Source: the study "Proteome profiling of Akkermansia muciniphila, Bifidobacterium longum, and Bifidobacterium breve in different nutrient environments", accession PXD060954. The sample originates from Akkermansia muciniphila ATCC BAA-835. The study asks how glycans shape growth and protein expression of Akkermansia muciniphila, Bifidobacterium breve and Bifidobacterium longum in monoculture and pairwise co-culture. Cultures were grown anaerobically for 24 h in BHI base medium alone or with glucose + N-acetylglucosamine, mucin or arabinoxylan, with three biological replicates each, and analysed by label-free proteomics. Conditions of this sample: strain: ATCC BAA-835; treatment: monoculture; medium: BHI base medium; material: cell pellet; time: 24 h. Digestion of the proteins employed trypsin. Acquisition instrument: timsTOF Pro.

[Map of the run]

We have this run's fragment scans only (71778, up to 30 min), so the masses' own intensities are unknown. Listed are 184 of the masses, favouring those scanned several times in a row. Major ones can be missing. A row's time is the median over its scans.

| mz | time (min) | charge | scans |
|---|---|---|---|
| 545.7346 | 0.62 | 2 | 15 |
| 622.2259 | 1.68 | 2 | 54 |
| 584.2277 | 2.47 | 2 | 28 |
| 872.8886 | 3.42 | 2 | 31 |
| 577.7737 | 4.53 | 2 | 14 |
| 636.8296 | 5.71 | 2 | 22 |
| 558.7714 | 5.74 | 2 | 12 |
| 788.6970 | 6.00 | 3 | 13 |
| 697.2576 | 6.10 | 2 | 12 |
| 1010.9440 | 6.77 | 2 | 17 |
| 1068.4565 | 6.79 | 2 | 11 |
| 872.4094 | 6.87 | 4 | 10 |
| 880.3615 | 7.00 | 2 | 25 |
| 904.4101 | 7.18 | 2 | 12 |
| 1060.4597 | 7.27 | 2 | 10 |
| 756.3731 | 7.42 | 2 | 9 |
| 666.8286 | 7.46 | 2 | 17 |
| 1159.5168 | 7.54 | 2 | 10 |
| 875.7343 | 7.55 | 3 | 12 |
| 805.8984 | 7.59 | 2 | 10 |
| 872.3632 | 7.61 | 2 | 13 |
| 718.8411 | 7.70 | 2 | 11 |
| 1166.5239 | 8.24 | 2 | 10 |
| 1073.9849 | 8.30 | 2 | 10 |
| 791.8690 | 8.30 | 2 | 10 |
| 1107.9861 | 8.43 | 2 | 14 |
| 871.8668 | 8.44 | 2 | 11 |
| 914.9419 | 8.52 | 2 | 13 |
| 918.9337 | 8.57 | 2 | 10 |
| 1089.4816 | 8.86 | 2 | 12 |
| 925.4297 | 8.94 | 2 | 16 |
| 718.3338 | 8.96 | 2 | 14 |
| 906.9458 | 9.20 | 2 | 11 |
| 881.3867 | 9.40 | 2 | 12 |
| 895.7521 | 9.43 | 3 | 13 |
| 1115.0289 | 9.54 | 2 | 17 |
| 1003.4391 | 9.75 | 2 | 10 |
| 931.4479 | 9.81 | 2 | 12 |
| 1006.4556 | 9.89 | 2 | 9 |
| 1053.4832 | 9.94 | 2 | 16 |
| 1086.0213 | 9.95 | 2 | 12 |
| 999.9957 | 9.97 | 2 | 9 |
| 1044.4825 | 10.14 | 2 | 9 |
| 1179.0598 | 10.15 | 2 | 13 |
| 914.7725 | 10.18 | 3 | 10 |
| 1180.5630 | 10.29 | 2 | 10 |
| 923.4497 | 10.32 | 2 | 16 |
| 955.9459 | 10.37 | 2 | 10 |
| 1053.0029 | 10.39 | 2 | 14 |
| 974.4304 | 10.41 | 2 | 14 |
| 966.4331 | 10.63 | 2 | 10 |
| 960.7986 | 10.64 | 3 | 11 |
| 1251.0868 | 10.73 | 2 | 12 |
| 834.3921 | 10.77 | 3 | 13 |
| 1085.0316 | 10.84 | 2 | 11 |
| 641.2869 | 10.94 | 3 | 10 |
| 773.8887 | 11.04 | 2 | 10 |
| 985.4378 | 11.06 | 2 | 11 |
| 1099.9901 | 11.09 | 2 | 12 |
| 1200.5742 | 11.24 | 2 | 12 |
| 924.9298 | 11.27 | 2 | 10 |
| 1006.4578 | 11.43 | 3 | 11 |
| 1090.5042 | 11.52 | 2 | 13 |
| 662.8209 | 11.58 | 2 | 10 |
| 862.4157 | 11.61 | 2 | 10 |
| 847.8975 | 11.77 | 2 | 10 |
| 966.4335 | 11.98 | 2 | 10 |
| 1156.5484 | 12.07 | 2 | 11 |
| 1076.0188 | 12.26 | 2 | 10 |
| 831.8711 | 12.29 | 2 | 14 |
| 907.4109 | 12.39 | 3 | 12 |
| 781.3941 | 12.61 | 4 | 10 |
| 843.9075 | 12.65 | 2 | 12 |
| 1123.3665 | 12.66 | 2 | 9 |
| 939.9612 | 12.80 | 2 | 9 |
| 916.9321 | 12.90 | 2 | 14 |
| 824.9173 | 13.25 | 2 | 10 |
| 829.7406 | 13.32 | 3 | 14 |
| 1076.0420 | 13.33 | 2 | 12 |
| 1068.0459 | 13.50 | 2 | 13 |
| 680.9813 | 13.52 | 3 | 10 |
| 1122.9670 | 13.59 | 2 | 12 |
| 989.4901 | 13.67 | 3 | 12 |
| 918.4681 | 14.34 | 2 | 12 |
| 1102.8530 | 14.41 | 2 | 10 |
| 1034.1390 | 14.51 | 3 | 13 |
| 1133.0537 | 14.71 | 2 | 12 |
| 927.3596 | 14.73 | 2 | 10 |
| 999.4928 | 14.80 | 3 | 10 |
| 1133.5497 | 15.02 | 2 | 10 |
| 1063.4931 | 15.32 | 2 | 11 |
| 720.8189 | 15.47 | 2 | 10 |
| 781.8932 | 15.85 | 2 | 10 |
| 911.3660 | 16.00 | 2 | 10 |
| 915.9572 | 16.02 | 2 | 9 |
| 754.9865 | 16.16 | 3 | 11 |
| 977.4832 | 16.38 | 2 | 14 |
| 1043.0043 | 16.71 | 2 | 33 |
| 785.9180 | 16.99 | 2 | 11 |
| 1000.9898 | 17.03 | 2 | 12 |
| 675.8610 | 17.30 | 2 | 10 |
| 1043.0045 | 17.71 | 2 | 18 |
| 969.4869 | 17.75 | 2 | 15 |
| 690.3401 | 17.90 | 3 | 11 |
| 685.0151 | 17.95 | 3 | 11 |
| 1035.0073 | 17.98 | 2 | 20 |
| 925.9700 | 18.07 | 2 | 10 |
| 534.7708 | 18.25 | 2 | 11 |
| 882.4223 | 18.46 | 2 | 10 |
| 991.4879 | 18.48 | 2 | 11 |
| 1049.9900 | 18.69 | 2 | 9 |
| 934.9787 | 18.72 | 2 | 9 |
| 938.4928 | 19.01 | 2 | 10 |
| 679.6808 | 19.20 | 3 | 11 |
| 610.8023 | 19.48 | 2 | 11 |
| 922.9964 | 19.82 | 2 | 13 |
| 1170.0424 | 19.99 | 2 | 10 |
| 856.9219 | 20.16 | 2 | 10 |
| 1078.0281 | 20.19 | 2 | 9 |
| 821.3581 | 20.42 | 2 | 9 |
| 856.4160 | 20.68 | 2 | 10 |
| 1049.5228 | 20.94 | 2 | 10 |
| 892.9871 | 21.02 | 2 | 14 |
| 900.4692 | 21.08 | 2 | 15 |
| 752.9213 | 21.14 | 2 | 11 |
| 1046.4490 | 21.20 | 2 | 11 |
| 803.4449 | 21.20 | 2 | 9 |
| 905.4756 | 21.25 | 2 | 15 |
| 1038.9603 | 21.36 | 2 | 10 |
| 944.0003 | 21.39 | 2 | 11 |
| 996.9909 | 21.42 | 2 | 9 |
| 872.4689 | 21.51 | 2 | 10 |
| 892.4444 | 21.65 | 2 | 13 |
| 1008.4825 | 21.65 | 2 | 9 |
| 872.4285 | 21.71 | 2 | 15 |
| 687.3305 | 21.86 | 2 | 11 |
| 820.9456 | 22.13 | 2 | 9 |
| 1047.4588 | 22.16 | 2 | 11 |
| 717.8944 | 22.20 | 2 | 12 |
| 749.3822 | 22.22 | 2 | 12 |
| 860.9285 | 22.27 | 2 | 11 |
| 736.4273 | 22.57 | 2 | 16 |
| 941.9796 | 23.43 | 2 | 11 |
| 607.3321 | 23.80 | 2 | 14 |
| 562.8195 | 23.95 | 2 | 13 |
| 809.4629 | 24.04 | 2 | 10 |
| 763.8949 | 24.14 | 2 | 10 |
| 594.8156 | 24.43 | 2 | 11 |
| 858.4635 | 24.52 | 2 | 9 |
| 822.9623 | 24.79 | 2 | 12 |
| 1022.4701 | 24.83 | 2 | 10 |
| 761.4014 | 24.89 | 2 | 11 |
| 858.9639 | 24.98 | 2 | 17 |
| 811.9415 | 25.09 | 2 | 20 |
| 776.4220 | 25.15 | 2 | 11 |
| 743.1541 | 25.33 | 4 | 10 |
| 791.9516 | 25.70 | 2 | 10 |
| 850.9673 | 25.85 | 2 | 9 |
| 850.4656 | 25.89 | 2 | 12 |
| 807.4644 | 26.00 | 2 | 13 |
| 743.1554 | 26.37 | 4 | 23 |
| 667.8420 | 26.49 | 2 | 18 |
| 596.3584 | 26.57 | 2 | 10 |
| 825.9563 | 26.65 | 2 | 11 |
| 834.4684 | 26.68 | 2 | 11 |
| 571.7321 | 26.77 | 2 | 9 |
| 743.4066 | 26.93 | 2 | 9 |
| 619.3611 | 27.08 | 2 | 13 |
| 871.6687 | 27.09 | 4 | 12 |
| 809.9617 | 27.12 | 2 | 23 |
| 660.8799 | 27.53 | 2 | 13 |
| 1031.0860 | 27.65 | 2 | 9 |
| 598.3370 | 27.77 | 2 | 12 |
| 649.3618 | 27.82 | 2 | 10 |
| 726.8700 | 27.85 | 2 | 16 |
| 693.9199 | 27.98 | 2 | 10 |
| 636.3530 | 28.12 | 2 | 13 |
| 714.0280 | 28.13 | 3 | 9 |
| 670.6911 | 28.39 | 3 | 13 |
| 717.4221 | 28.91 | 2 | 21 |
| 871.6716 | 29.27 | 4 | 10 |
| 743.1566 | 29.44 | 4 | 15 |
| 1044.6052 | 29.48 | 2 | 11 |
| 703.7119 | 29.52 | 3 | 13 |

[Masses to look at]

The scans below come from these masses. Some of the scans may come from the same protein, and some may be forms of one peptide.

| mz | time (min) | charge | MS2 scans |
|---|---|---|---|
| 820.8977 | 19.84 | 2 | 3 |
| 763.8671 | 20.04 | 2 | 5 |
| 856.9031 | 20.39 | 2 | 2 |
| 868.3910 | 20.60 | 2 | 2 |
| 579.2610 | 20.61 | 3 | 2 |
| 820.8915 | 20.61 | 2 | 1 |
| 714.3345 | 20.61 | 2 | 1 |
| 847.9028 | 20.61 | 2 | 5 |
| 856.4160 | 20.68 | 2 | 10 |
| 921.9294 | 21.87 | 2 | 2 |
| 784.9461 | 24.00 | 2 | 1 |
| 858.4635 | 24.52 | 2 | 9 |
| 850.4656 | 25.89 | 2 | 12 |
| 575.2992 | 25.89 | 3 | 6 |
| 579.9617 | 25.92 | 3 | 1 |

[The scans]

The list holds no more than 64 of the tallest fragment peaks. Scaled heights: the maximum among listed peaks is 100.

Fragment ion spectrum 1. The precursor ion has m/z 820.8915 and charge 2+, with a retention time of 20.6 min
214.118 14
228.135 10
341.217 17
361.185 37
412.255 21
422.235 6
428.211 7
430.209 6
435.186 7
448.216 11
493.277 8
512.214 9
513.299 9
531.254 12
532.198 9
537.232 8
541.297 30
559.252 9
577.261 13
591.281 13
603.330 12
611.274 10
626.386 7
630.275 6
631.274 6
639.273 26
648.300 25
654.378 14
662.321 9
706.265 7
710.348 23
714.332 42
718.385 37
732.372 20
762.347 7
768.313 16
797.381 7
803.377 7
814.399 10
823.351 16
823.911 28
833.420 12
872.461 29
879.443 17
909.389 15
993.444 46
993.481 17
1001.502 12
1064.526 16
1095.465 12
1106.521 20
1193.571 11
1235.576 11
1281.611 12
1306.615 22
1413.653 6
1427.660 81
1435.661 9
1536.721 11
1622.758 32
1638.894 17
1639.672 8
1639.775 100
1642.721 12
Labelled peaks: 214.118: b(2), 361.185: b(3), 430.209: b(4)-H2O, 435.186: int(FSEA), 448.216: b(4), 559.252: b(5)-H2O, 577.261: b(5), 603.330: y(5), 631.274: b(6)-NH3, 648.300: b(6), 714.332: y(12)²⁺, 732.372: y(6), 762.347: b(7), 879.443: y(7), 993.481: y(8), 1064.526: y(9), 1193.571: y(10), 1427.660: y(12)
Top candidate: NVFSEANFEDEVLK
Chance of being right: 99%
From: Thioredoxin (Amuc_0691, B2UPZ3)

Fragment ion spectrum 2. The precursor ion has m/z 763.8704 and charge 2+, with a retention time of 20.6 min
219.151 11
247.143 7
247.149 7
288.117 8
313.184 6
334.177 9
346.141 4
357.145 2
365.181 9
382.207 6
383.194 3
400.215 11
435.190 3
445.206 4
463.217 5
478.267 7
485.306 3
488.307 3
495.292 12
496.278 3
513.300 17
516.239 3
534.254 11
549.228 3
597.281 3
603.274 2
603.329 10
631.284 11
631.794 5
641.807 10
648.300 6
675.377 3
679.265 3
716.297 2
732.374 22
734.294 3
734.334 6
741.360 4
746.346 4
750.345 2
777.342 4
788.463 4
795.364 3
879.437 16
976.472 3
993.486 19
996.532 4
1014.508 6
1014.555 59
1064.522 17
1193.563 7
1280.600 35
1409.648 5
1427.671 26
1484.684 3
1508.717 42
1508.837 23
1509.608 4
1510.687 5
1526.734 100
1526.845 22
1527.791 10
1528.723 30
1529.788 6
Compared with scan 1, the neutral mass is about 114.04 Da lighter. Shared peaks include that scan's y(5), y(6), y(7), y(8), y(9), y(10) and y(12). Shifted by that mass: scan 1's b(3) to 247.143 (b(2) here), b(4) to 334.177 (b(3) here), b(5) to 463.217 (b(4) here), b(6) to 534.254 (b(5) here), b(7) to 648.300 (b(6) here).
Labelled peaks: 219.151: a(2), 247.143: b(2), 288.117: int(SEA), 334.177: b(3), 445.206: b(4)-H2O, 463.217: b(4), 488.307: y(4), 516.239: b(5)-H2O, 534.254: b(5), 597.281: y(10)²⁺, 603.329: y(5), 631.794: y(11)-H2O²⁺, 648.300: b(6), 732.374: y(6), 795.364: b(7), 879.437: y(7), 993.486: y(8), 1064.522: y(9), 1193.563: y(10), 1280.600: y(11), 1409.648: y(12)-H2O, 1427.671: y(12), 1526.734: parent
Top candidate: VFSEANFEDEVLK
Chance of being right: 99%
From: Thioredoxin (Amuc_0691, B2UPZ3)

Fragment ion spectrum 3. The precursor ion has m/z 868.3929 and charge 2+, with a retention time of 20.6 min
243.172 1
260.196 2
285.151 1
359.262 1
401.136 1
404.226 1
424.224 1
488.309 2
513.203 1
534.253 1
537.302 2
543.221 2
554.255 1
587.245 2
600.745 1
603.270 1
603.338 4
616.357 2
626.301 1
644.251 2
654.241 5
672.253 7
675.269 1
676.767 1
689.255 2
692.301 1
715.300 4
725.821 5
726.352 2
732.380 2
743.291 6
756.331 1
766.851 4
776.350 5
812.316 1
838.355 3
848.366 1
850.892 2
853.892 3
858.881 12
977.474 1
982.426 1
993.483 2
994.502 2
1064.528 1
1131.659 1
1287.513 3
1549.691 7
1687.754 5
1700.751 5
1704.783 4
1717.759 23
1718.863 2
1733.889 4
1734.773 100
Compared with scan 1, the neutral mass is about 95.00 Da heavier. Shared peaks include scan 1's y(5), y(6), y(8) and y(9). Shifted by that mass: that scan's b(5) to 672.253 (b(6) here), b(6) to 743.291 (b(7) here).
Labelled peaks: 243.172: y(2)-NH3, 260.196: y(2), 285.151: b(3), 359.262: y(3), 488.309: y(4), 600.745: y(10)-NH3²⁺, 603.338: y(5), 654.241: b(6)-H2O, 672.253: b(6), 715.300: a(7), 732.380: y(6), 743.291: b(7), 766.851: y(13)-H2O²⁺, 993.483: y(8), 1064.528: y(9), 1287.513: y(11)-NH3
Top candidate: ANVFSEANFEDEVLK plus an aluminium ion in place of three protons (+23.958 Da), site not determined
Chance of being right: 90%
From: Thioredoxin (Amuc_0691, B2UPZ3)

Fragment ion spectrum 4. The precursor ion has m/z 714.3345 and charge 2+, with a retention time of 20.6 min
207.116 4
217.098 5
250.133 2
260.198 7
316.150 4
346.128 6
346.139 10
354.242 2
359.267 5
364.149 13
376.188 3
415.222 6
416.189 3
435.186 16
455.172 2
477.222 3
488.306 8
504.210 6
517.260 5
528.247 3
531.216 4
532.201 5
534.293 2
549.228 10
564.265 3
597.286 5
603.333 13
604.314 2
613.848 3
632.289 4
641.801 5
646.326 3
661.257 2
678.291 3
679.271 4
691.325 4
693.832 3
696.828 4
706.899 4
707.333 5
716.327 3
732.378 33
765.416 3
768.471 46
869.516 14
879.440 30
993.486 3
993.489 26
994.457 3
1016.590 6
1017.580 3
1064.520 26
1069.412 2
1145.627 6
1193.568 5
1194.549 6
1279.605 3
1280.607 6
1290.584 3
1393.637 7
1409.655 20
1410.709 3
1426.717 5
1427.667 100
Compared with scan 2, the neutral mass is about 99.07 Da lighter. Recurring here: scan 2's y(5), y(6), y(7), y(8), y(9), y(10), y(10)²⁺ and y(11). Shifted by that mass: scan 2's b(4) to 364.149 (b(3) here), b(5) to 435.186 (b(4) here), b(6) to 549.228 (b(5) here).
Labelled peaks: 207.116: a(2), 217.098: b(2)-H2O, 260.198: y(2), 346.139: b(3)-H2O, 359.267: y(3), 364.149: b(3), 435.186: b(4), 488.306: y(4), 531.216: b(5)-H2O, 532.201: b(5)-NH3, 549.228: b(5), 597.286: y(10)²⁺, 603.333: y(5), 632.289: y(11)-NH3²⁺, 678.291: b(6)-H2O, 679.271: b(6)-NH3, 732.378: y(6), 879.440: y(7), 993.489: y(8), 1064.520: y(9), 1069.412: b(9), 1193.568: y(10), 1280.607: y(11), 1427.667: parent
Top candidate: FSEANFEDEVLK
Chance of being right: 99%
From: Thioredoxin (Amuc_0691, B2UPZ3)

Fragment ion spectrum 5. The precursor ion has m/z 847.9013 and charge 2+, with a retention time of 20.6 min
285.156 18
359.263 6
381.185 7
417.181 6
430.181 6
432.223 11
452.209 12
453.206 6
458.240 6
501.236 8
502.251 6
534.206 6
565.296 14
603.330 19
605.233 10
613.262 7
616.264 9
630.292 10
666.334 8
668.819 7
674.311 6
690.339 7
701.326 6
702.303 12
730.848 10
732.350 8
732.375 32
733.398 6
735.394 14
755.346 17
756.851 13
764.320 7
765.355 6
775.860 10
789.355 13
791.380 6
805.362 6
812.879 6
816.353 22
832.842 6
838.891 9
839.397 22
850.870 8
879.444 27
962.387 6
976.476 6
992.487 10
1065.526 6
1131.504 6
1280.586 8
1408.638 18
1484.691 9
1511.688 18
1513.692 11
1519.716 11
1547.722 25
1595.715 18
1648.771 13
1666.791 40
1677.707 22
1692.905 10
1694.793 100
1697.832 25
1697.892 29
Against scan 3, the neutral mass is about 40.98 Da lighter. The peaks in common include that scan's b(3), y(3), y(5) and y(6).
Labelled peaks: 285.156: b(3), 359.263: y(3), 432.223: b(4), 501.236: b(5)-H2O, 603.330: y(5), 630.292: b(6)-H2O, 701.326: b(7)-H2O, 702.303: b(7)-NH3, 732.375: y(6), 755.346: y(13)²⁺, 816.353: b(8), 838.891: parent-H2O²⁺, 839.397: parent-NH3²⁺, 879.444: y(7), 1694.793: parent
Top candidate: ANVFSEAN[Ammonia-loss]FEDEVLK
Chance of being right: 70%
Other possibilities: other 30%
From: Thioredoxin (Amuc_0691, B2UPZ3), if the peptide is right

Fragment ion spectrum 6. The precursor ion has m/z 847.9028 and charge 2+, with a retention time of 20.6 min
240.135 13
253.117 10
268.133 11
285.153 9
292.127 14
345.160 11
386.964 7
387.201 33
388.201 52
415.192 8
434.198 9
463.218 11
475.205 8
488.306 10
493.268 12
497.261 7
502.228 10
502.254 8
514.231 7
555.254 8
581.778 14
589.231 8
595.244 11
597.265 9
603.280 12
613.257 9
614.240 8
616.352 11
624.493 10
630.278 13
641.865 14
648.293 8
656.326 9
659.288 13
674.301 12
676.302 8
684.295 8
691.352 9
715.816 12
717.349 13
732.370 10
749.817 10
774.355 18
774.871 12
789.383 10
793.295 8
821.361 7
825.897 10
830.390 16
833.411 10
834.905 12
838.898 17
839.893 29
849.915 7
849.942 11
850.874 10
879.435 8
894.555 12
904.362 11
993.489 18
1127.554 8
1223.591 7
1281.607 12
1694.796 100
Labelled peaks: none made
Top candidate: unidentified

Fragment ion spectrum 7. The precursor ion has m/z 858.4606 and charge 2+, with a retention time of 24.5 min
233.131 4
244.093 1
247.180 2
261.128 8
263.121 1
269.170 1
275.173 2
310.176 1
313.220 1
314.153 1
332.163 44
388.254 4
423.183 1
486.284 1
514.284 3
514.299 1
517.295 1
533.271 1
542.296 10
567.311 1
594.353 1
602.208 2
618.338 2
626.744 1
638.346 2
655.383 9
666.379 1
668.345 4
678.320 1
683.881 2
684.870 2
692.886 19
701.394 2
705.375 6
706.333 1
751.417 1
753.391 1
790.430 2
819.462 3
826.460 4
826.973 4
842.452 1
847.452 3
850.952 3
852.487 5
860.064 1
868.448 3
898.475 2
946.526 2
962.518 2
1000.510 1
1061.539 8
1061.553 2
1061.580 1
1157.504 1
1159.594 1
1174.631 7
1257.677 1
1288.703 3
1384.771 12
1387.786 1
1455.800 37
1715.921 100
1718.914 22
Labelled peaks: 233.131: a(2), 244.093: int(DQ), 261.128: b(2), 275.173: y(3), 314.153: b(3)-H2O, 332.163: b(3), 388.254: y(4), 517.295: y(5), 542.296: b(5), 567.311: int(PIIDQ), 618.338: y(6), 655.383: b(6), 683.881: y(13)-H2O²⁺, 692.886: y(13)²⁺, 705.375: y(7), 826.460: parent-CH4SO²⁺, 898.475: b(8), 946.526: y(9), 1061.553: y(10), 1174.631: y(11), 1384.771: y(13), 1455.800: y(14), 1715.921: parent
Top candidate: M[Oxidation]IAPIIDQLSTELAGK
Chance of being right: 99%
From: Thioredoxin (Amuc_0691, B2UPZ3)

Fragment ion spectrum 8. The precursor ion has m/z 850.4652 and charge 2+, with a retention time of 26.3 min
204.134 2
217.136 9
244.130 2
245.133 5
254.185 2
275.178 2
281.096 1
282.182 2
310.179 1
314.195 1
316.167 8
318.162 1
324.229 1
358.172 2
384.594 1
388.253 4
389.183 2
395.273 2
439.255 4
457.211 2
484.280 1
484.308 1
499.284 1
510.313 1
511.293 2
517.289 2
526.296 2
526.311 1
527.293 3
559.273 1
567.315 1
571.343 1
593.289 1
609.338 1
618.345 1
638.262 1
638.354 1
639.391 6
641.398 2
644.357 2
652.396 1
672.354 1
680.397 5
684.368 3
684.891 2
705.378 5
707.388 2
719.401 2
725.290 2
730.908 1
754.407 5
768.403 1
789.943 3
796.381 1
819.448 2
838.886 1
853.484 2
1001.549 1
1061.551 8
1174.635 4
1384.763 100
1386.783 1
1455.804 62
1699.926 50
Compared with scan 7, this peptide measures about 15.99 Da lighter. The peaks in common include that scan's y(4), y(5), y(6), y(7), y(10), y(11), y(13) and y(14). Moved by the same mass: that scan's b(2) to 245.133, b(3) to 316.167, b(5) to 526.311, b(6) to 639.391.
Labelled peaks: 204.134: y(2), 217.136: a(2), 245.133: b(2), 282.182: int(IAP), 316.167: b(3), 324.229: int(PII), 388.253: y(4), 439.255: int(PIID), 499.284: y(5)-H2O, 517.289: y(5), 526.311: b(5), 567.315: int(PIIDQ), 618.345: y(6), 639.391: b(6), 644.357: y(12)²⁺, 680.397: int(PIIDQL), 684.368: y(13)-NH3²⁺, 705.378: y(7), 719.401: y(14)-H2O²⁺, 754.407: b(7), 1061.551: y(10), 1174.635: y(11), 1384.763: y(13), 1455.804: y(14), 1699.926: parent
Top candidate: MIAPIIDQLSTELAGK
Chance of being right: 99%
From: Thioredoxin (Amuc_0691, B2UPZ3)

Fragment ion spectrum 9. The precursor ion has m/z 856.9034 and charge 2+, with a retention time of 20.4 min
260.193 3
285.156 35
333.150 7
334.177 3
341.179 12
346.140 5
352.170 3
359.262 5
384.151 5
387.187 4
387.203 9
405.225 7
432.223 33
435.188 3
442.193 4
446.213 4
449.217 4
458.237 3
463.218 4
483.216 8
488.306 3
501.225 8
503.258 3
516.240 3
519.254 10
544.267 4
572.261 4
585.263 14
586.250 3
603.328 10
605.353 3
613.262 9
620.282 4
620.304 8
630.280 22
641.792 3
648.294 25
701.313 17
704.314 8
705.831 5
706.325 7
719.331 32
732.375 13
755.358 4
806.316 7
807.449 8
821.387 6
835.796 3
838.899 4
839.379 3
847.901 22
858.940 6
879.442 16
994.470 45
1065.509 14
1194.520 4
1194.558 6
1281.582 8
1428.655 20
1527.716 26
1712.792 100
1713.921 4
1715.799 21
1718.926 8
Relative to scan 3, the neutral mass is about 22.98 Da lighter. Recurring here: scan 3's b(3), y(2), y(3), y(4), y(5) and y(6).
Labelled peaks: 260.193: y(2), 285.156: b(3), 334.177: int(VFS), 359.262: y(3), 432.223: b(4), 435.188: int(FSEA), 463.218: int(VFSE), 488.306: y(4), 519.254: b(5), 603.328: y(5), 620.304: a(6), 630.280: b(6)-H2O, 648.294: b(6), 701.313: b(7)-H2O, 705.831: y(12)-H2O²⁺, 706.325: y(12)-NH3²⁺, 719.331: b(7), 732.375: y(6), 755.358: y(13)-H2O²⁺, 821.387: y(14)²⁺, 847.901: parent-H2O²⁺, 879.442: y(7), 994.470: y(8), 1065.509: y(9), 1194.558: y(10), 1281.582: y(11), 1428.655: y(12), 1527.716: y(13), 1712.792: parent
Top candidate: ANVFSEAN[Deamidated]FEDEVLK
Chance of being right: 99%
From: Thioredoxin (Amuc_0691, B2UPZ3)

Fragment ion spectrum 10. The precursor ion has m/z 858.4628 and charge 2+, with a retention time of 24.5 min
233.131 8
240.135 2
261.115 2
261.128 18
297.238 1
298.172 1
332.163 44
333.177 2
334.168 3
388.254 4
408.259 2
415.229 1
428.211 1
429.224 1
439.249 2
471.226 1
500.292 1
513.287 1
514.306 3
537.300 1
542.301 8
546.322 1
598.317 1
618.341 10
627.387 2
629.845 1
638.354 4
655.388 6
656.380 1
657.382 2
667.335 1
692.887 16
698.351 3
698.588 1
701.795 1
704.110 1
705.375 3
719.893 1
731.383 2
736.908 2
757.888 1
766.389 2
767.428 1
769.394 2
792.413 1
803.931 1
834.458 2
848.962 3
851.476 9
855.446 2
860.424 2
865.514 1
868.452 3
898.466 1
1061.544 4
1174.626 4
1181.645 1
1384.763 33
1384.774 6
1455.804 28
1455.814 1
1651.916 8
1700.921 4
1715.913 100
Same precursor as scan 7 and at about the same time. Recurring here: that scan's y(4), y(6), y(7), y(10), y(11), y(13), y(13)²⁺ and y(14).
Labelled peaks: 233.131: a(2), 261.128: b(2), 332.163: b(3), 388.254: y(4), 514.306: a(5), 542.301: b(5), 618.341: y(6), 627.387: a(6), 655.388: b(6), 692.887: y(13)²⁺, 705.375: y(7), 719.893: y(14)-NH3²⁺, 898.466: b(8), 1061.544: y(10), 1174.626: y(11), 1384.763: y(13), 1455.804: y(14), 1715.913: parent
Top candidate: M[Oxidation]IAPIIDQLSTELAGK
Chance of being right: 99%
From: Thioredoxin (Amuc_0691, B2UPZ3)

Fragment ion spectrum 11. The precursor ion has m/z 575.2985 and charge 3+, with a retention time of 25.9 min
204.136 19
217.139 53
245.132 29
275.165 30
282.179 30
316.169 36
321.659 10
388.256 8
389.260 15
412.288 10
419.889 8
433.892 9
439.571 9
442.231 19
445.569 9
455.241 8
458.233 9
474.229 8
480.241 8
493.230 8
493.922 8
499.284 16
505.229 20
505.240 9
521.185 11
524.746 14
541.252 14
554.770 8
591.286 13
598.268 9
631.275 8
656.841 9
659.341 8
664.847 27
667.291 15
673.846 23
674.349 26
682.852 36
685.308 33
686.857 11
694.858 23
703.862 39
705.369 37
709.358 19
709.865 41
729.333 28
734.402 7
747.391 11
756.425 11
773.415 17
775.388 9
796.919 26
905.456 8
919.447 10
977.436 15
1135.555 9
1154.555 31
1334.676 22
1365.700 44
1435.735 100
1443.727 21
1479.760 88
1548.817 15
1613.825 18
Relative to scan 8, the neutral mass is about 23.96 Da heavier. Shared peaks include scan 8's b(2), b(3), y(2) and y(4). Moved by the same mass: that scan's y(5) to 541.252, y(7) to 729.333, y(14) to 1479.760.
Labelled peaks: 204.136: y(2), 217.139: a(2), 245.132: b(2), 282.179: int(IAP), 316.169: b(3), 321.659: y(6)²⁺, 388.256: y(4), 541.252: y(5), 591.286: y(11)-NH3²⁺, 729.333: y(7), 796.919: y(15)²⁺, 1479.760: y(14)
Top candidate: MIAPIIDQLSTELAGK and an aluminium ion in place of three protons (+23.958 Da), position not fixed by the fragments
Chance of being right: 90%
From: Thioredoxin (Amuc_0691, B2UPZ3)

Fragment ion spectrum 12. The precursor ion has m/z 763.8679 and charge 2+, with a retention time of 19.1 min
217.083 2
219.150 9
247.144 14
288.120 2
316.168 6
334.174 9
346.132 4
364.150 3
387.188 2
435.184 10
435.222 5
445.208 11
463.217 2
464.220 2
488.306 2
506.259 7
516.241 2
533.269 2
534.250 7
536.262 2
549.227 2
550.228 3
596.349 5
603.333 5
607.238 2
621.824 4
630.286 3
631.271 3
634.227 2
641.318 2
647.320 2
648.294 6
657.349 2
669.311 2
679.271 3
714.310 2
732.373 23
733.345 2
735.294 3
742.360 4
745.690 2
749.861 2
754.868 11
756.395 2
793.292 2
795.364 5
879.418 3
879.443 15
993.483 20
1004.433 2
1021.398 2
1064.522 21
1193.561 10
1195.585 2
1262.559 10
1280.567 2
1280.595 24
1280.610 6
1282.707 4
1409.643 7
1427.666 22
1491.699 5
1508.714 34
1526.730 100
The same precursor as scan 2. The peaks in common include scan 2's y(5), y(6), y(7), y(8), y(9), y(10), y(11) and y(12).
Labelled peaks: 219.150: a(2), 247.144: b(2), 288.120: int(SEA), 316.168: b(3)-H2O, 334.174: b(3), 364.150: int(FSE), 435.184: int(FSEA), 435.222: a(4), 445.208: b(4)-H2O, 463.217: b(4), 488.306: y(4), 506.259: a(5), 516.241: b(5)-H2O, 534.250: b(5), 603.333: y(5), 630.286: b(6)-H2O, 631.271: b(6)-NH3, 648.294: b(6), 732.373: y(6), 754.868: parent-H2O²⁺, 795.364: b(7), 879.443: y(7), 993.483: y(8), 1064.522: y(9), 1193.561: y(10), 1280.595: y(11), 1409.643: y(12)-H2O, 1427.666: y(12), 1526.730: parent
Top candidate: VFSEANFEDEVLK
Chance of being right: 99%
From: Thioredoxin (Amuc_0691, B2UPZ3)

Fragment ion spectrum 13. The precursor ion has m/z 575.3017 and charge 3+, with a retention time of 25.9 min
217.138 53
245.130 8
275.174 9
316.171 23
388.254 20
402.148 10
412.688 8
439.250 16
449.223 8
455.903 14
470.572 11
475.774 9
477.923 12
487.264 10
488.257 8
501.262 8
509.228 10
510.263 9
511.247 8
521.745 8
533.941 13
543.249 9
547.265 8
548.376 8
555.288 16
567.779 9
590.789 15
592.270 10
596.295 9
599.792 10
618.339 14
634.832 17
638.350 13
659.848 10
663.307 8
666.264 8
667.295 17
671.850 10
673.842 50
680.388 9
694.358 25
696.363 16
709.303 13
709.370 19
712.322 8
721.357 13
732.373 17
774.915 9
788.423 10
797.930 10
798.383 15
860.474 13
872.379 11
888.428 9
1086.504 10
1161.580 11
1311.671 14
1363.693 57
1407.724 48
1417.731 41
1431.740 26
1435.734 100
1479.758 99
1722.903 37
The same precursor as scan 11 and at about the same time. A modification may sit on another residue here, which would move the fragments between the two sites. Shared peaks include that scan's b(2), b(3), y(4) and y(14).
Labelled peaks: 217.138: a(2), 245.130: b(2), 275.174: y(3), 316.171: b(3), 388.254: y(4), 543.249: y(10)²⁺, 590.789: y(11)-H2O²⁺, 599.792: y(11)²⁺, 618.339: y(6), 696.363: y(13)-NH3²⁺, 788.423: y(15)-NH3²⁺, 888.428: b(8)-H2O, 1311.671: y(12), 1431.740: b(13)-H2O, 1479.758: y(14)
Top candidate: MIAPIIDQLSTELAGK, carrying an aluminium ion in place of three protons (+23.958 Da) at an undetermined site
Chance of being right: 90%
From: Thioredoxin (Amuc_0691, B2UPZ3)

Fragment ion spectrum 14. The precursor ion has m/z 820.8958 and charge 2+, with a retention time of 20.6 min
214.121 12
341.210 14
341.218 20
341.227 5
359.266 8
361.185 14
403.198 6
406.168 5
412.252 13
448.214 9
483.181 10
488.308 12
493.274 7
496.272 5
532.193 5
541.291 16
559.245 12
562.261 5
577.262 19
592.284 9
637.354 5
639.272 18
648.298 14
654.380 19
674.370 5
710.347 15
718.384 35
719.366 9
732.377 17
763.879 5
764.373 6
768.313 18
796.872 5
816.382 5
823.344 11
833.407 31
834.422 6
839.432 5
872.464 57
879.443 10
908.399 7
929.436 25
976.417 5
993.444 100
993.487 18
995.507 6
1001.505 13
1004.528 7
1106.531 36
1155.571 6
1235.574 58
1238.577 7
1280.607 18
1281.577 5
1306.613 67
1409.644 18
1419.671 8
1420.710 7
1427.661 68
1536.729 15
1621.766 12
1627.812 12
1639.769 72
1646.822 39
Same precursor as scan 1 and at about the same time. The peaks in common include scan 1's b(3), b(4), b(5), b(6), y(6), y(7), y(8) and y(12).
Labelled peaks: 214.121: b(2), 359.266: y(3), 361.185: b(3), 448.214: b(4), 488.308: y(4), 559.245: b(5)-H2O, 577.262: b(5), 648.298: b(6), 732.377: y(6), 763.879: y(13)²⁺, 764.373: y(13)²⁺ isotope, 879.443: y(7), 993.487: y(8), 1280.607: y(11), 1409.644: y(12)-H2O, 1427.661: y(12)
Top candidate: NVFSEANFEDEVLK
Chance of being right: 99%
From: Thioredoxin (Amuc_0691, B2UPZ3)

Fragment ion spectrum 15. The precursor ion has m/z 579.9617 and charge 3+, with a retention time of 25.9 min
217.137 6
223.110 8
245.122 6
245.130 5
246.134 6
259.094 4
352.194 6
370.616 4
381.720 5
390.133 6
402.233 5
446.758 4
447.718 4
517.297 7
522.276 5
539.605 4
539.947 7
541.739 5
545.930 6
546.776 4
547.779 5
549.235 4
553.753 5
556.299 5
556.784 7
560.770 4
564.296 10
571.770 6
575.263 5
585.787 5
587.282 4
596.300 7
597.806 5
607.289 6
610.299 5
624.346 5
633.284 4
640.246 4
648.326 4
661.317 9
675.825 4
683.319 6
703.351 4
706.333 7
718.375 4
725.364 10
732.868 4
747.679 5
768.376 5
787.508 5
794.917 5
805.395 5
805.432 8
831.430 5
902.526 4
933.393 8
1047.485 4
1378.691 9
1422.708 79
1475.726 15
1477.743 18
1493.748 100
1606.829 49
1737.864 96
Labelled peaks: none made
Top candidate: none found

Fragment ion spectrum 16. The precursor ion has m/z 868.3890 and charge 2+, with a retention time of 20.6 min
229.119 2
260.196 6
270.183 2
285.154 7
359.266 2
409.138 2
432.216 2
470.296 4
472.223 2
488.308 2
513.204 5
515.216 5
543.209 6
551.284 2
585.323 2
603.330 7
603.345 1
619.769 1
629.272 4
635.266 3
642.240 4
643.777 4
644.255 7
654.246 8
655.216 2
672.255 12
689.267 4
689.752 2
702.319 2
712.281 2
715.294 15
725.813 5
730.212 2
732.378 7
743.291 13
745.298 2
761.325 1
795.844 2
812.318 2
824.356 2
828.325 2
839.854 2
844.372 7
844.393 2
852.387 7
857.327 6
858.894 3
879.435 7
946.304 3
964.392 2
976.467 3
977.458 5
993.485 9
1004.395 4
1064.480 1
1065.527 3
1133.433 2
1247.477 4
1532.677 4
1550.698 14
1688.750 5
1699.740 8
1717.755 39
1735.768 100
Same precursor as scan 3 and at about the same time. The peaks in common include that scan's b(6), b(7), y(2), y(3), y(4), y(5), y(6) and y(8).
Labelled peaks: 260.196: y(2), 285.154: b(3), 359.266: y(3), 432.216: b(4), 470.296: y(4)-H2O, 488.308: y(4), 585.323: y(5)-H2O, 603.330: y(5), 643.777: y(11)-H2O²⁺, 644.255: a(6), 654.246: b(6)-H2O, 672.255: b(6), 715.294: a(7), 732.378: y(6), 743.291: b(7), 824.356: y(14)-NH3²⁺, 857.327: b(8), 879.435: y(7), 976.467: y(8)-NH3, 993.485: y(8), 1004.395: b(9), 1133.433: b(10), 1532.677: y(13)-H2O, 1550.698: y(13), 1735.768: parent
Top candidate: ANVFSEANFEDEVLK and an aluminium ion in place of three protons (+23.958 Da), position not fixed by the fragments
Chance of being right: 90%
From: Thioredoxin (Amuc_0691, B2UPZ3)

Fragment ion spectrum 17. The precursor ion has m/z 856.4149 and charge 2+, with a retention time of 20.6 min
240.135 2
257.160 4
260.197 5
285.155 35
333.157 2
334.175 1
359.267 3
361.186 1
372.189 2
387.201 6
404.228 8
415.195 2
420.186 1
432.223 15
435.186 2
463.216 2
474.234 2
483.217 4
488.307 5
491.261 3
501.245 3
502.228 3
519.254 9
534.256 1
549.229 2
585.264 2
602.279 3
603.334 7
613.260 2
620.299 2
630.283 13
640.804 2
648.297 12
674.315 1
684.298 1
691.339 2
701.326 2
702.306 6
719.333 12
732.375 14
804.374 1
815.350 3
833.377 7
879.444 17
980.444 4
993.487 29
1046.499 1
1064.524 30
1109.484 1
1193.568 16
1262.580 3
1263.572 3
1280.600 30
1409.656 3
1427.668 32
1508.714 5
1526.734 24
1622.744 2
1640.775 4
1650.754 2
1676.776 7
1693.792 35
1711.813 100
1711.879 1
Relative to scan 9, this peptide measures about 0.98 Da lighter. The peaks in common include scan 9's b(6), b(7), y(2), y(3), y(4), y(5), y(6) and y(7). Shifted by that mass: that scan's y(8) to 993.487, y(9) to 1064.524, y(10) to 1193.568, y(11) to 1280.600, y(12) to 1427.668.
Labelled peaks: 257.160: a(3), 260.197: y(2), 285.155: b(3), 333.157: int(ANF), 334.175: int(VFS), 359.267: y(3), 361.186: int(NVF), 404.228: a(4), 415.195: b(4)-NH3, 432.223: b(4), 435.186: int(FSEA), 463.216: int(VFSE), 488.307: y(4), 491.261: a(5), 501.245: b(5)-H2O, 502.228: b(5)-NH3, 519.254: b(5), 603.334: y(5), 620.299: a(6), 630.283: b(6)-H2O, 640.804: y(11)²⁺, 648.297: b(6), 691.339: a(7), 701.326: b(7)-H2O, 702.306: b(7)-NH3, 719.333: b(7), 732.375: y(6), 833.377: b(8), 879.444: y(7), 980.444: b(9), 993.487: y(8), 1064.524: y(9), 1109.484: b(10), 1193.568: y(10), 1262.580: y(11)-H2O, 1263.572: y(11)-NH3, 1280.600: y(11), 1409.656: y(12)-H2O, 1427.668: y(12), 1508.714: y(13)-H2O, 1526.734: y(13), 1640.775: y(14), 1711.813: parent
Top candidate: ANVFSEANFEDEVLK
Chance of being right: 90%
From: Thioredoxin (Amuc_0691, B2UPZ3)

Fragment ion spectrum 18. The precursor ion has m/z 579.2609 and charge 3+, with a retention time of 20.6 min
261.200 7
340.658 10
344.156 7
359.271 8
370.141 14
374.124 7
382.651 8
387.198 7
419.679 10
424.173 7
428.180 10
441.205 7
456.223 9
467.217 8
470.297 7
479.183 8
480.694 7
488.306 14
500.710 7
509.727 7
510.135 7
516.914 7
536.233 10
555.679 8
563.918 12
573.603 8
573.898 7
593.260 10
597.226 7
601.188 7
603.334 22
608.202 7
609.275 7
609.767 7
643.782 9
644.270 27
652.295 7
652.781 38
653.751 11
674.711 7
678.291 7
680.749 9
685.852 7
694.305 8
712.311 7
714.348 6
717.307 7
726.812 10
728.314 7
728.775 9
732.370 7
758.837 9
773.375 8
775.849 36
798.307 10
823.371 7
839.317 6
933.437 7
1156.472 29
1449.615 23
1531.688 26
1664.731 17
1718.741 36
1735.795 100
The same neutral mass as scan 16, in a different charge state and at about the same time. The peaks in common include scan 16's y(4), y(5) and y(6).
Labelled peaks: 470.297: y(4)-H2O, 488.306: y(4), 603.334: y(5), 643.782: y(11)-H2O²⁺, 644.270: y(11)-NH3²⁺, 652.781: y(11)²⁺, 717.307: y(12)-H2O²⁺, 732.370: y(6), 775.849: y(13)²⁺, 839.317: b(8)-H2O, 1664.731: y(14)
Top candidate: ANVFSEANFEDEVLK + an aluminium ion in place of three protons (+23.958 Da) (site open)
Chance of being right: 90%
From: Thioredoxin (Amuc_0691, B2UPZ3)

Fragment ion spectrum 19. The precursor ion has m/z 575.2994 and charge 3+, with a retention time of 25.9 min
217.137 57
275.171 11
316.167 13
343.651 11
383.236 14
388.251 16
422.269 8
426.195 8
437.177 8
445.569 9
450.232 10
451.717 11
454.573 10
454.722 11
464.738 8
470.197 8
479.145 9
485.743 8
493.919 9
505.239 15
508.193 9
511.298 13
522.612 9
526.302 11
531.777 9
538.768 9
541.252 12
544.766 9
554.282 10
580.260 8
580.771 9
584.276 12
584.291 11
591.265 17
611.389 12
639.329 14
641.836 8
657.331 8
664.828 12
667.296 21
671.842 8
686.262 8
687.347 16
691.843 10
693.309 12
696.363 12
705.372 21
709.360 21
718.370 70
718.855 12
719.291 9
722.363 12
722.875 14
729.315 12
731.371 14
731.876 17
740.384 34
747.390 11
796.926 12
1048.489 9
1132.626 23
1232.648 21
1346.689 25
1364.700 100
The same precursor as scan 11 and at about the same time. Recurring here: scan 11's b(3), y(4), y(5) and y(15)²⁺.
Labelled peaks: 217.137: a(2), 275.171: y(3), 316.167: b(3), 388.251: y(4), 485.743: y(9)²⁺, 526.302: b(5), 541.252: y(5), 696.363: y(13)-NH3²⁺, 731.371: y(14)-H2O²⁺, 731.876: y(14)-NH3²⁺, 740.384: y(14)²⁺, 796.926: y(15)²⁺
Top candidate: MIAPIIDQLSTELAGK with an aluminium ion in place of three protons (+23.958 Da); the site is not settled
Chance of being right: 90%
From: Thioredoxin (Amuc_0691, B2UPZ3)

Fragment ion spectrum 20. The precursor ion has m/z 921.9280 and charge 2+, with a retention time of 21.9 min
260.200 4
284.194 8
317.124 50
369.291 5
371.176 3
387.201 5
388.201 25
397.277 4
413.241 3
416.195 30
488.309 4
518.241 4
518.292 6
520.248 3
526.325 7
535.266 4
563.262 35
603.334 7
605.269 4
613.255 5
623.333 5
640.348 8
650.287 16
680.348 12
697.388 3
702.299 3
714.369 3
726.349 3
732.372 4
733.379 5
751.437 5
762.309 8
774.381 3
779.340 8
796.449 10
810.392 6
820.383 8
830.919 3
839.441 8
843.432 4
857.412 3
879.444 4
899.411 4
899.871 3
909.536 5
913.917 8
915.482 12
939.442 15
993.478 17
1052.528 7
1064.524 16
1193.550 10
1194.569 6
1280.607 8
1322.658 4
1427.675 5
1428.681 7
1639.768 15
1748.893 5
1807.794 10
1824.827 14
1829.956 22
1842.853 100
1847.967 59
Relative to scan 17, this peptide measures about 131.03 Da heavier. Shared peaks include that scan's y(5), y(6), y(7), y(8), y(9), y(10), y(11) and y(12). Shifted by that mass: scan 17's b(4) to 563.262 (b(5) here), b(5) to 650.287 (b(6) here), b(6) to 779.340 (b(7) here).
Labelled peaks: 260.200: y(2), 317.124: b(3), 388.201: a(4), 416.195: b(4), 488.309: y(4), 535.266: a(5), 563.262: b(5), 603.334: y(5), 650.287: b(6), 714.369: y(6)-H2O, 732.372: y(6), 762.309: b(7)-NH3, 779.340: b(7), 879.444: y(7), 993.478: y(8), 1064.524: y(9), 1193.550: y(10), 1280.607: y(11), 1427.675: y(12), 1428.681: y(12) isotope, 1842.853: parent
Top candidate: MANVFSEANFEDEVLK
Chance of being right: 99%
From: Thioredoxin (Amuc_0691, B2UPZ3)

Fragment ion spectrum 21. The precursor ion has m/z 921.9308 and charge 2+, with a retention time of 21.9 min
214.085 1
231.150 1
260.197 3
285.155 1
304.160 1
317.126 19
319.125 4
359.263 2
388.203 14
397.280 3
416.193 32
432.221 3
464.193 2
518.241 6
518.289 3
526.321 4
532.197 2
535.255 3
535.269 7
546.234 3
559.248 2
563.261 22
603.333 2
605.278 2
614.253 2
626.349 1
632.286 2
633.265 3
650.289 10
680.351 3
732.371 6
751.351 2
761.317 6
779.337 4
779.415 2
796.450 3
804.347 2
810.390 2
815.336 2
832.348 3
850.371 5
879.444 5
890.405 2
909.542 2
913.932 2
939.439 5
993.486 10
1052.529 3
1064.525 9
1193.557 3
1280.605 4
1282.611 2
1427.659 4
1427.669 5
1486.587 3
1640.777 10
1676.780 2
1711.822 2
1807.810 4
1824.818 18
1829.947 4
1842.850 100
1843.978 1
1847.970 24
The same precursor as scan 20 and at about the same time. Shared peaks include that scan's y(5), y(6), y(7), y(8), y(9), y(10), y(11) and y(12).
Labelled peaks: 260.197: y(2), 285.155: int(ANV), 317.126: b(3), 359.263: y(3), 388.203: a(4), 416.193: b(4), 432.221: int(ANVF), 535.269: a(5), 546.234: b(5)-NH3, 563.261: b(5), 603.333: y(5), 632.286: b(6)-H2O, 633.265: b(6)-NH3, 650.289: b(6), 732.371: y(6), 761.317: b(7)-H2O, 779.337: b(7), 850.371: b(8), 879.444: y(7), 993.486: y(8), 1064.525: y(9), 1193.557: y(10), 1280.605: y(11), 1427.669: y(12), 1640.777: y(14), 1711.822: y(15), 1842.850: parent
Top candidate: MANVFSEANFEDEVLK
Chance of being right: 99%
From: Thioredoxin (Amuc_0691, B2UPZ3)

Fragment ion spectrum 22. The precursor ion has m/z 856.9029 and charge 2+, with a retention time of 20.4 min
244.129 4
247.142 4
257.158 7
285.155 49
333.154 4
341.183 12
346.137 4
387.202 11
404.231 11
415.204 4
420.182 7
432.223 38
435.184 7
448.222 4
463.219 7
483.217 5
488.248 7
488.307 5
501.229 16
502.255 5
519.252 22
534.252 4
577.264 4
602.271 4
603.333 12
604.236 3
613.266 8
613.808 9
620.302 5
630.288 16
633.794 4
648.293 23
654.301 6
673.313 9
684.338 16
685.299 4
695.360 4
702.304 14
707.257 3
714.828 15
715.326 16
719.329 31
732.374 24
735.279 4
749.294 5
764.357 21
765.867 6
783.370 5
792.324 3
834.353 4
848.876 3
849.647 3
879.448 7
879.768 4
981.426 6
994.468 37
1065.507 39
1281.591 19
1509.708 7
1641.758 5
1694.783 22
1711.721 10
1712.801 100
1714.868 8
The same precursor as scan 9 and at about the same time. The peaks in common include that scan's b(7), y(4), y(5), y(6), y(7), y(8), y(9) and y(11).
Labelled peaks: 247.142: int(VF), 257.158: a(3), 285.155: b(3), 404.231: a(4), 432.223: b(4), 435.184: int(FSEA), 463.219: int(VFSE), 488.307: y(4), 519.252: b(5), 603.333: y(5), 620.302: a(6), 630.288: b(6)-H2O, 648.293: b(6), 702.304: b(7)-NH3, 714.828: y(12)²⁺, 715.326: y(12)²⁺ isotope, 719.329: b(7), 732.374: y(6), 764.357: y(13)²⁺, 834.353: b(8), 879.448: y(7), 981.426: b(9), 994.468: y(8), 1065.507: y(9), 1281.591: y(11), 1509.708: y(13)-H2O, 1641.758: y(14), 1712.801: parent
Top candidate: ANVFSEAN[Deamidated]FEDEVLK
Chance of being right: 99%
From: Thioredoxin (Amuc_0691, B2UPZ3)

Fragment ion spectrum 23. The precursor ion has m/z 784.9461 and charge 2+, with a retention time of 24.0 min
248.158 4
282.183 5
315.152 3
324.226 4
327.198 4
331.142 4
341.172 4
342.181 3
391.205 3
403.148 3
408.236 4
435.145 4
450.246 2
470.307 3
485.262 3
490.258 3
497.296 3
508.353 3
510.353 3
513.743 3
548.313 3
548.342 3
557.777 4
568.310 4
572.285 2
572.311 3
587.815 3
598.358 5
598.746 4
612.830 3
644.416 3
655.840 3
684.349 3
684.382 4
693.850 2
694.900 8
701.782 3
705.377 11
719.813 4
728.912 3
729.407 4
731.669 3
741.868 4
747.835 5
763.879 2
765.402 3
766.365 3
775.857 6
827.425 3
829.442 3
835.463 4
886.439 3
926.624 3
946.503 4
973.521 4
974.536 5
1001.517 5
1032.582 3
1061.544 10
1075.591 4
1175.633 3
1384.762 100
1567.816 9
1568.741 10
Relative to scan 8, the neutral mass is about 131.04 Da lighter. The peaks in common include that scan's y(7), y(10) and y(13). Moved by the same mass: scan 8's b(6) to 508.353 (b(5) here).
Labelled peaks: 282.183: b(3), 324.226: int(PII), 508.353: b(5), 587.815: y(11)²⁺, 684.382: y(13)-NH3²⁺, 705.377: y(7), 946.503: y(9), 1061.544: y(10), 1384.762: y(13)
Top candidate: IAPIIDQLSTELAGK
Chance of being right: 55%
Other possibilities: other 45%
From: Thioredoxin (Amuc_0691, B2UPZ3), if the peptide is right

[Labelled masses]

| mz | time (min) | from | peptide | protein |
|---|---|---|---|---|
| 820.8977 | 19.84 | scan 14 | NVFSEANFEDEVLK | Thioredoxin (B2UPZ3) |
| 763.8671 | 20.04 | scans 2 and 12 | VFSEANFEDEVLK | Thioredoxin (B2UPZ3) |
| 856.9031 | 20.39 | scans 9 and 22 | ANVFSEAN[Deamidated]FEDEVLK | Thioredoxin (B2UPZ3) |
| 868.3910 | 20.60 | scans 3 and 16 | ANVFSEANFEDEVLK with an aluminium ion in place of three protons (+23.958 Da); the site is not settled | Thioredoxin (B2UPZ3) |
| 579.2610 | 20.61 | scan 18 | ANVFSEANFEDEVLK, carrying an aluminium ion in place of three protons (+23.958 Da) at an undetermined site | Thioredoxin (B2UPZ3) |
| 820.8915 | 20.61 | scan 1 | NVFSEANFEDEVLK | Thioredoxin (B2UPZ3) |
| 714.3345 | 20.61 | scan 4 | FSEANFEDEVLK | Thioredoxin (B2UPZ3) |
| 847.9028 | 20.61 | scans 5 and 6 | ANVFSEAN[Ammonia-loss]FEDEVLK (uncertain) | Thioredoxin (B2UPZ3), if the peptide is right |
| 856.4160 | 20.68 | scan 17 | ANVFSEANFEDEVLK | Thioredoxin (B2UPZ3) |
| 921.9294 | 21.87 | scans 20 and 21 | MANVFSEANFEDEVLK | Thioredoxin (B2UPZ3) |
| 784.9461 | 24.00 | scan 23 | IAPIIDQLSTELAGK (uncertain) | Thioredoxin (B2UPZ3), if the peptide is right |
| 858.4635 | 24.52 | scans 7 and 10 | M[Oxidation]IAPIIDQLSTELAGK | Thioredoxin (B2UPZ3) |
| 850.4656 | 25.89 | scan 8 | MIAPIIDQLSTELAGK | Thioredoxin (B2UPZ3) |
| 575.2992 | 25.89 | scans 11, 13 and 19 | MIAPIIDQLSTELAGK with an aluminium ion in place of three protons (+23.958 Da) (unlocalised) | Thioredoxin (B2UPZ3) |
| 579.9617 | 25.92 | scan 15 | no label | - |

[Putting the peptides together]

- Scans 1, 2, 3, 4, 7, 8, 9, 10, 11, 12, 13, 14, 16, 17, 18, 19, 20, 21 and 22: 6 peptides of Thioredoxin (Amuc_0691, B2UPZ3). These scans cover residues 1-16 and 35-50 of its 105 residues. Scans 5 and 23 may belong here too.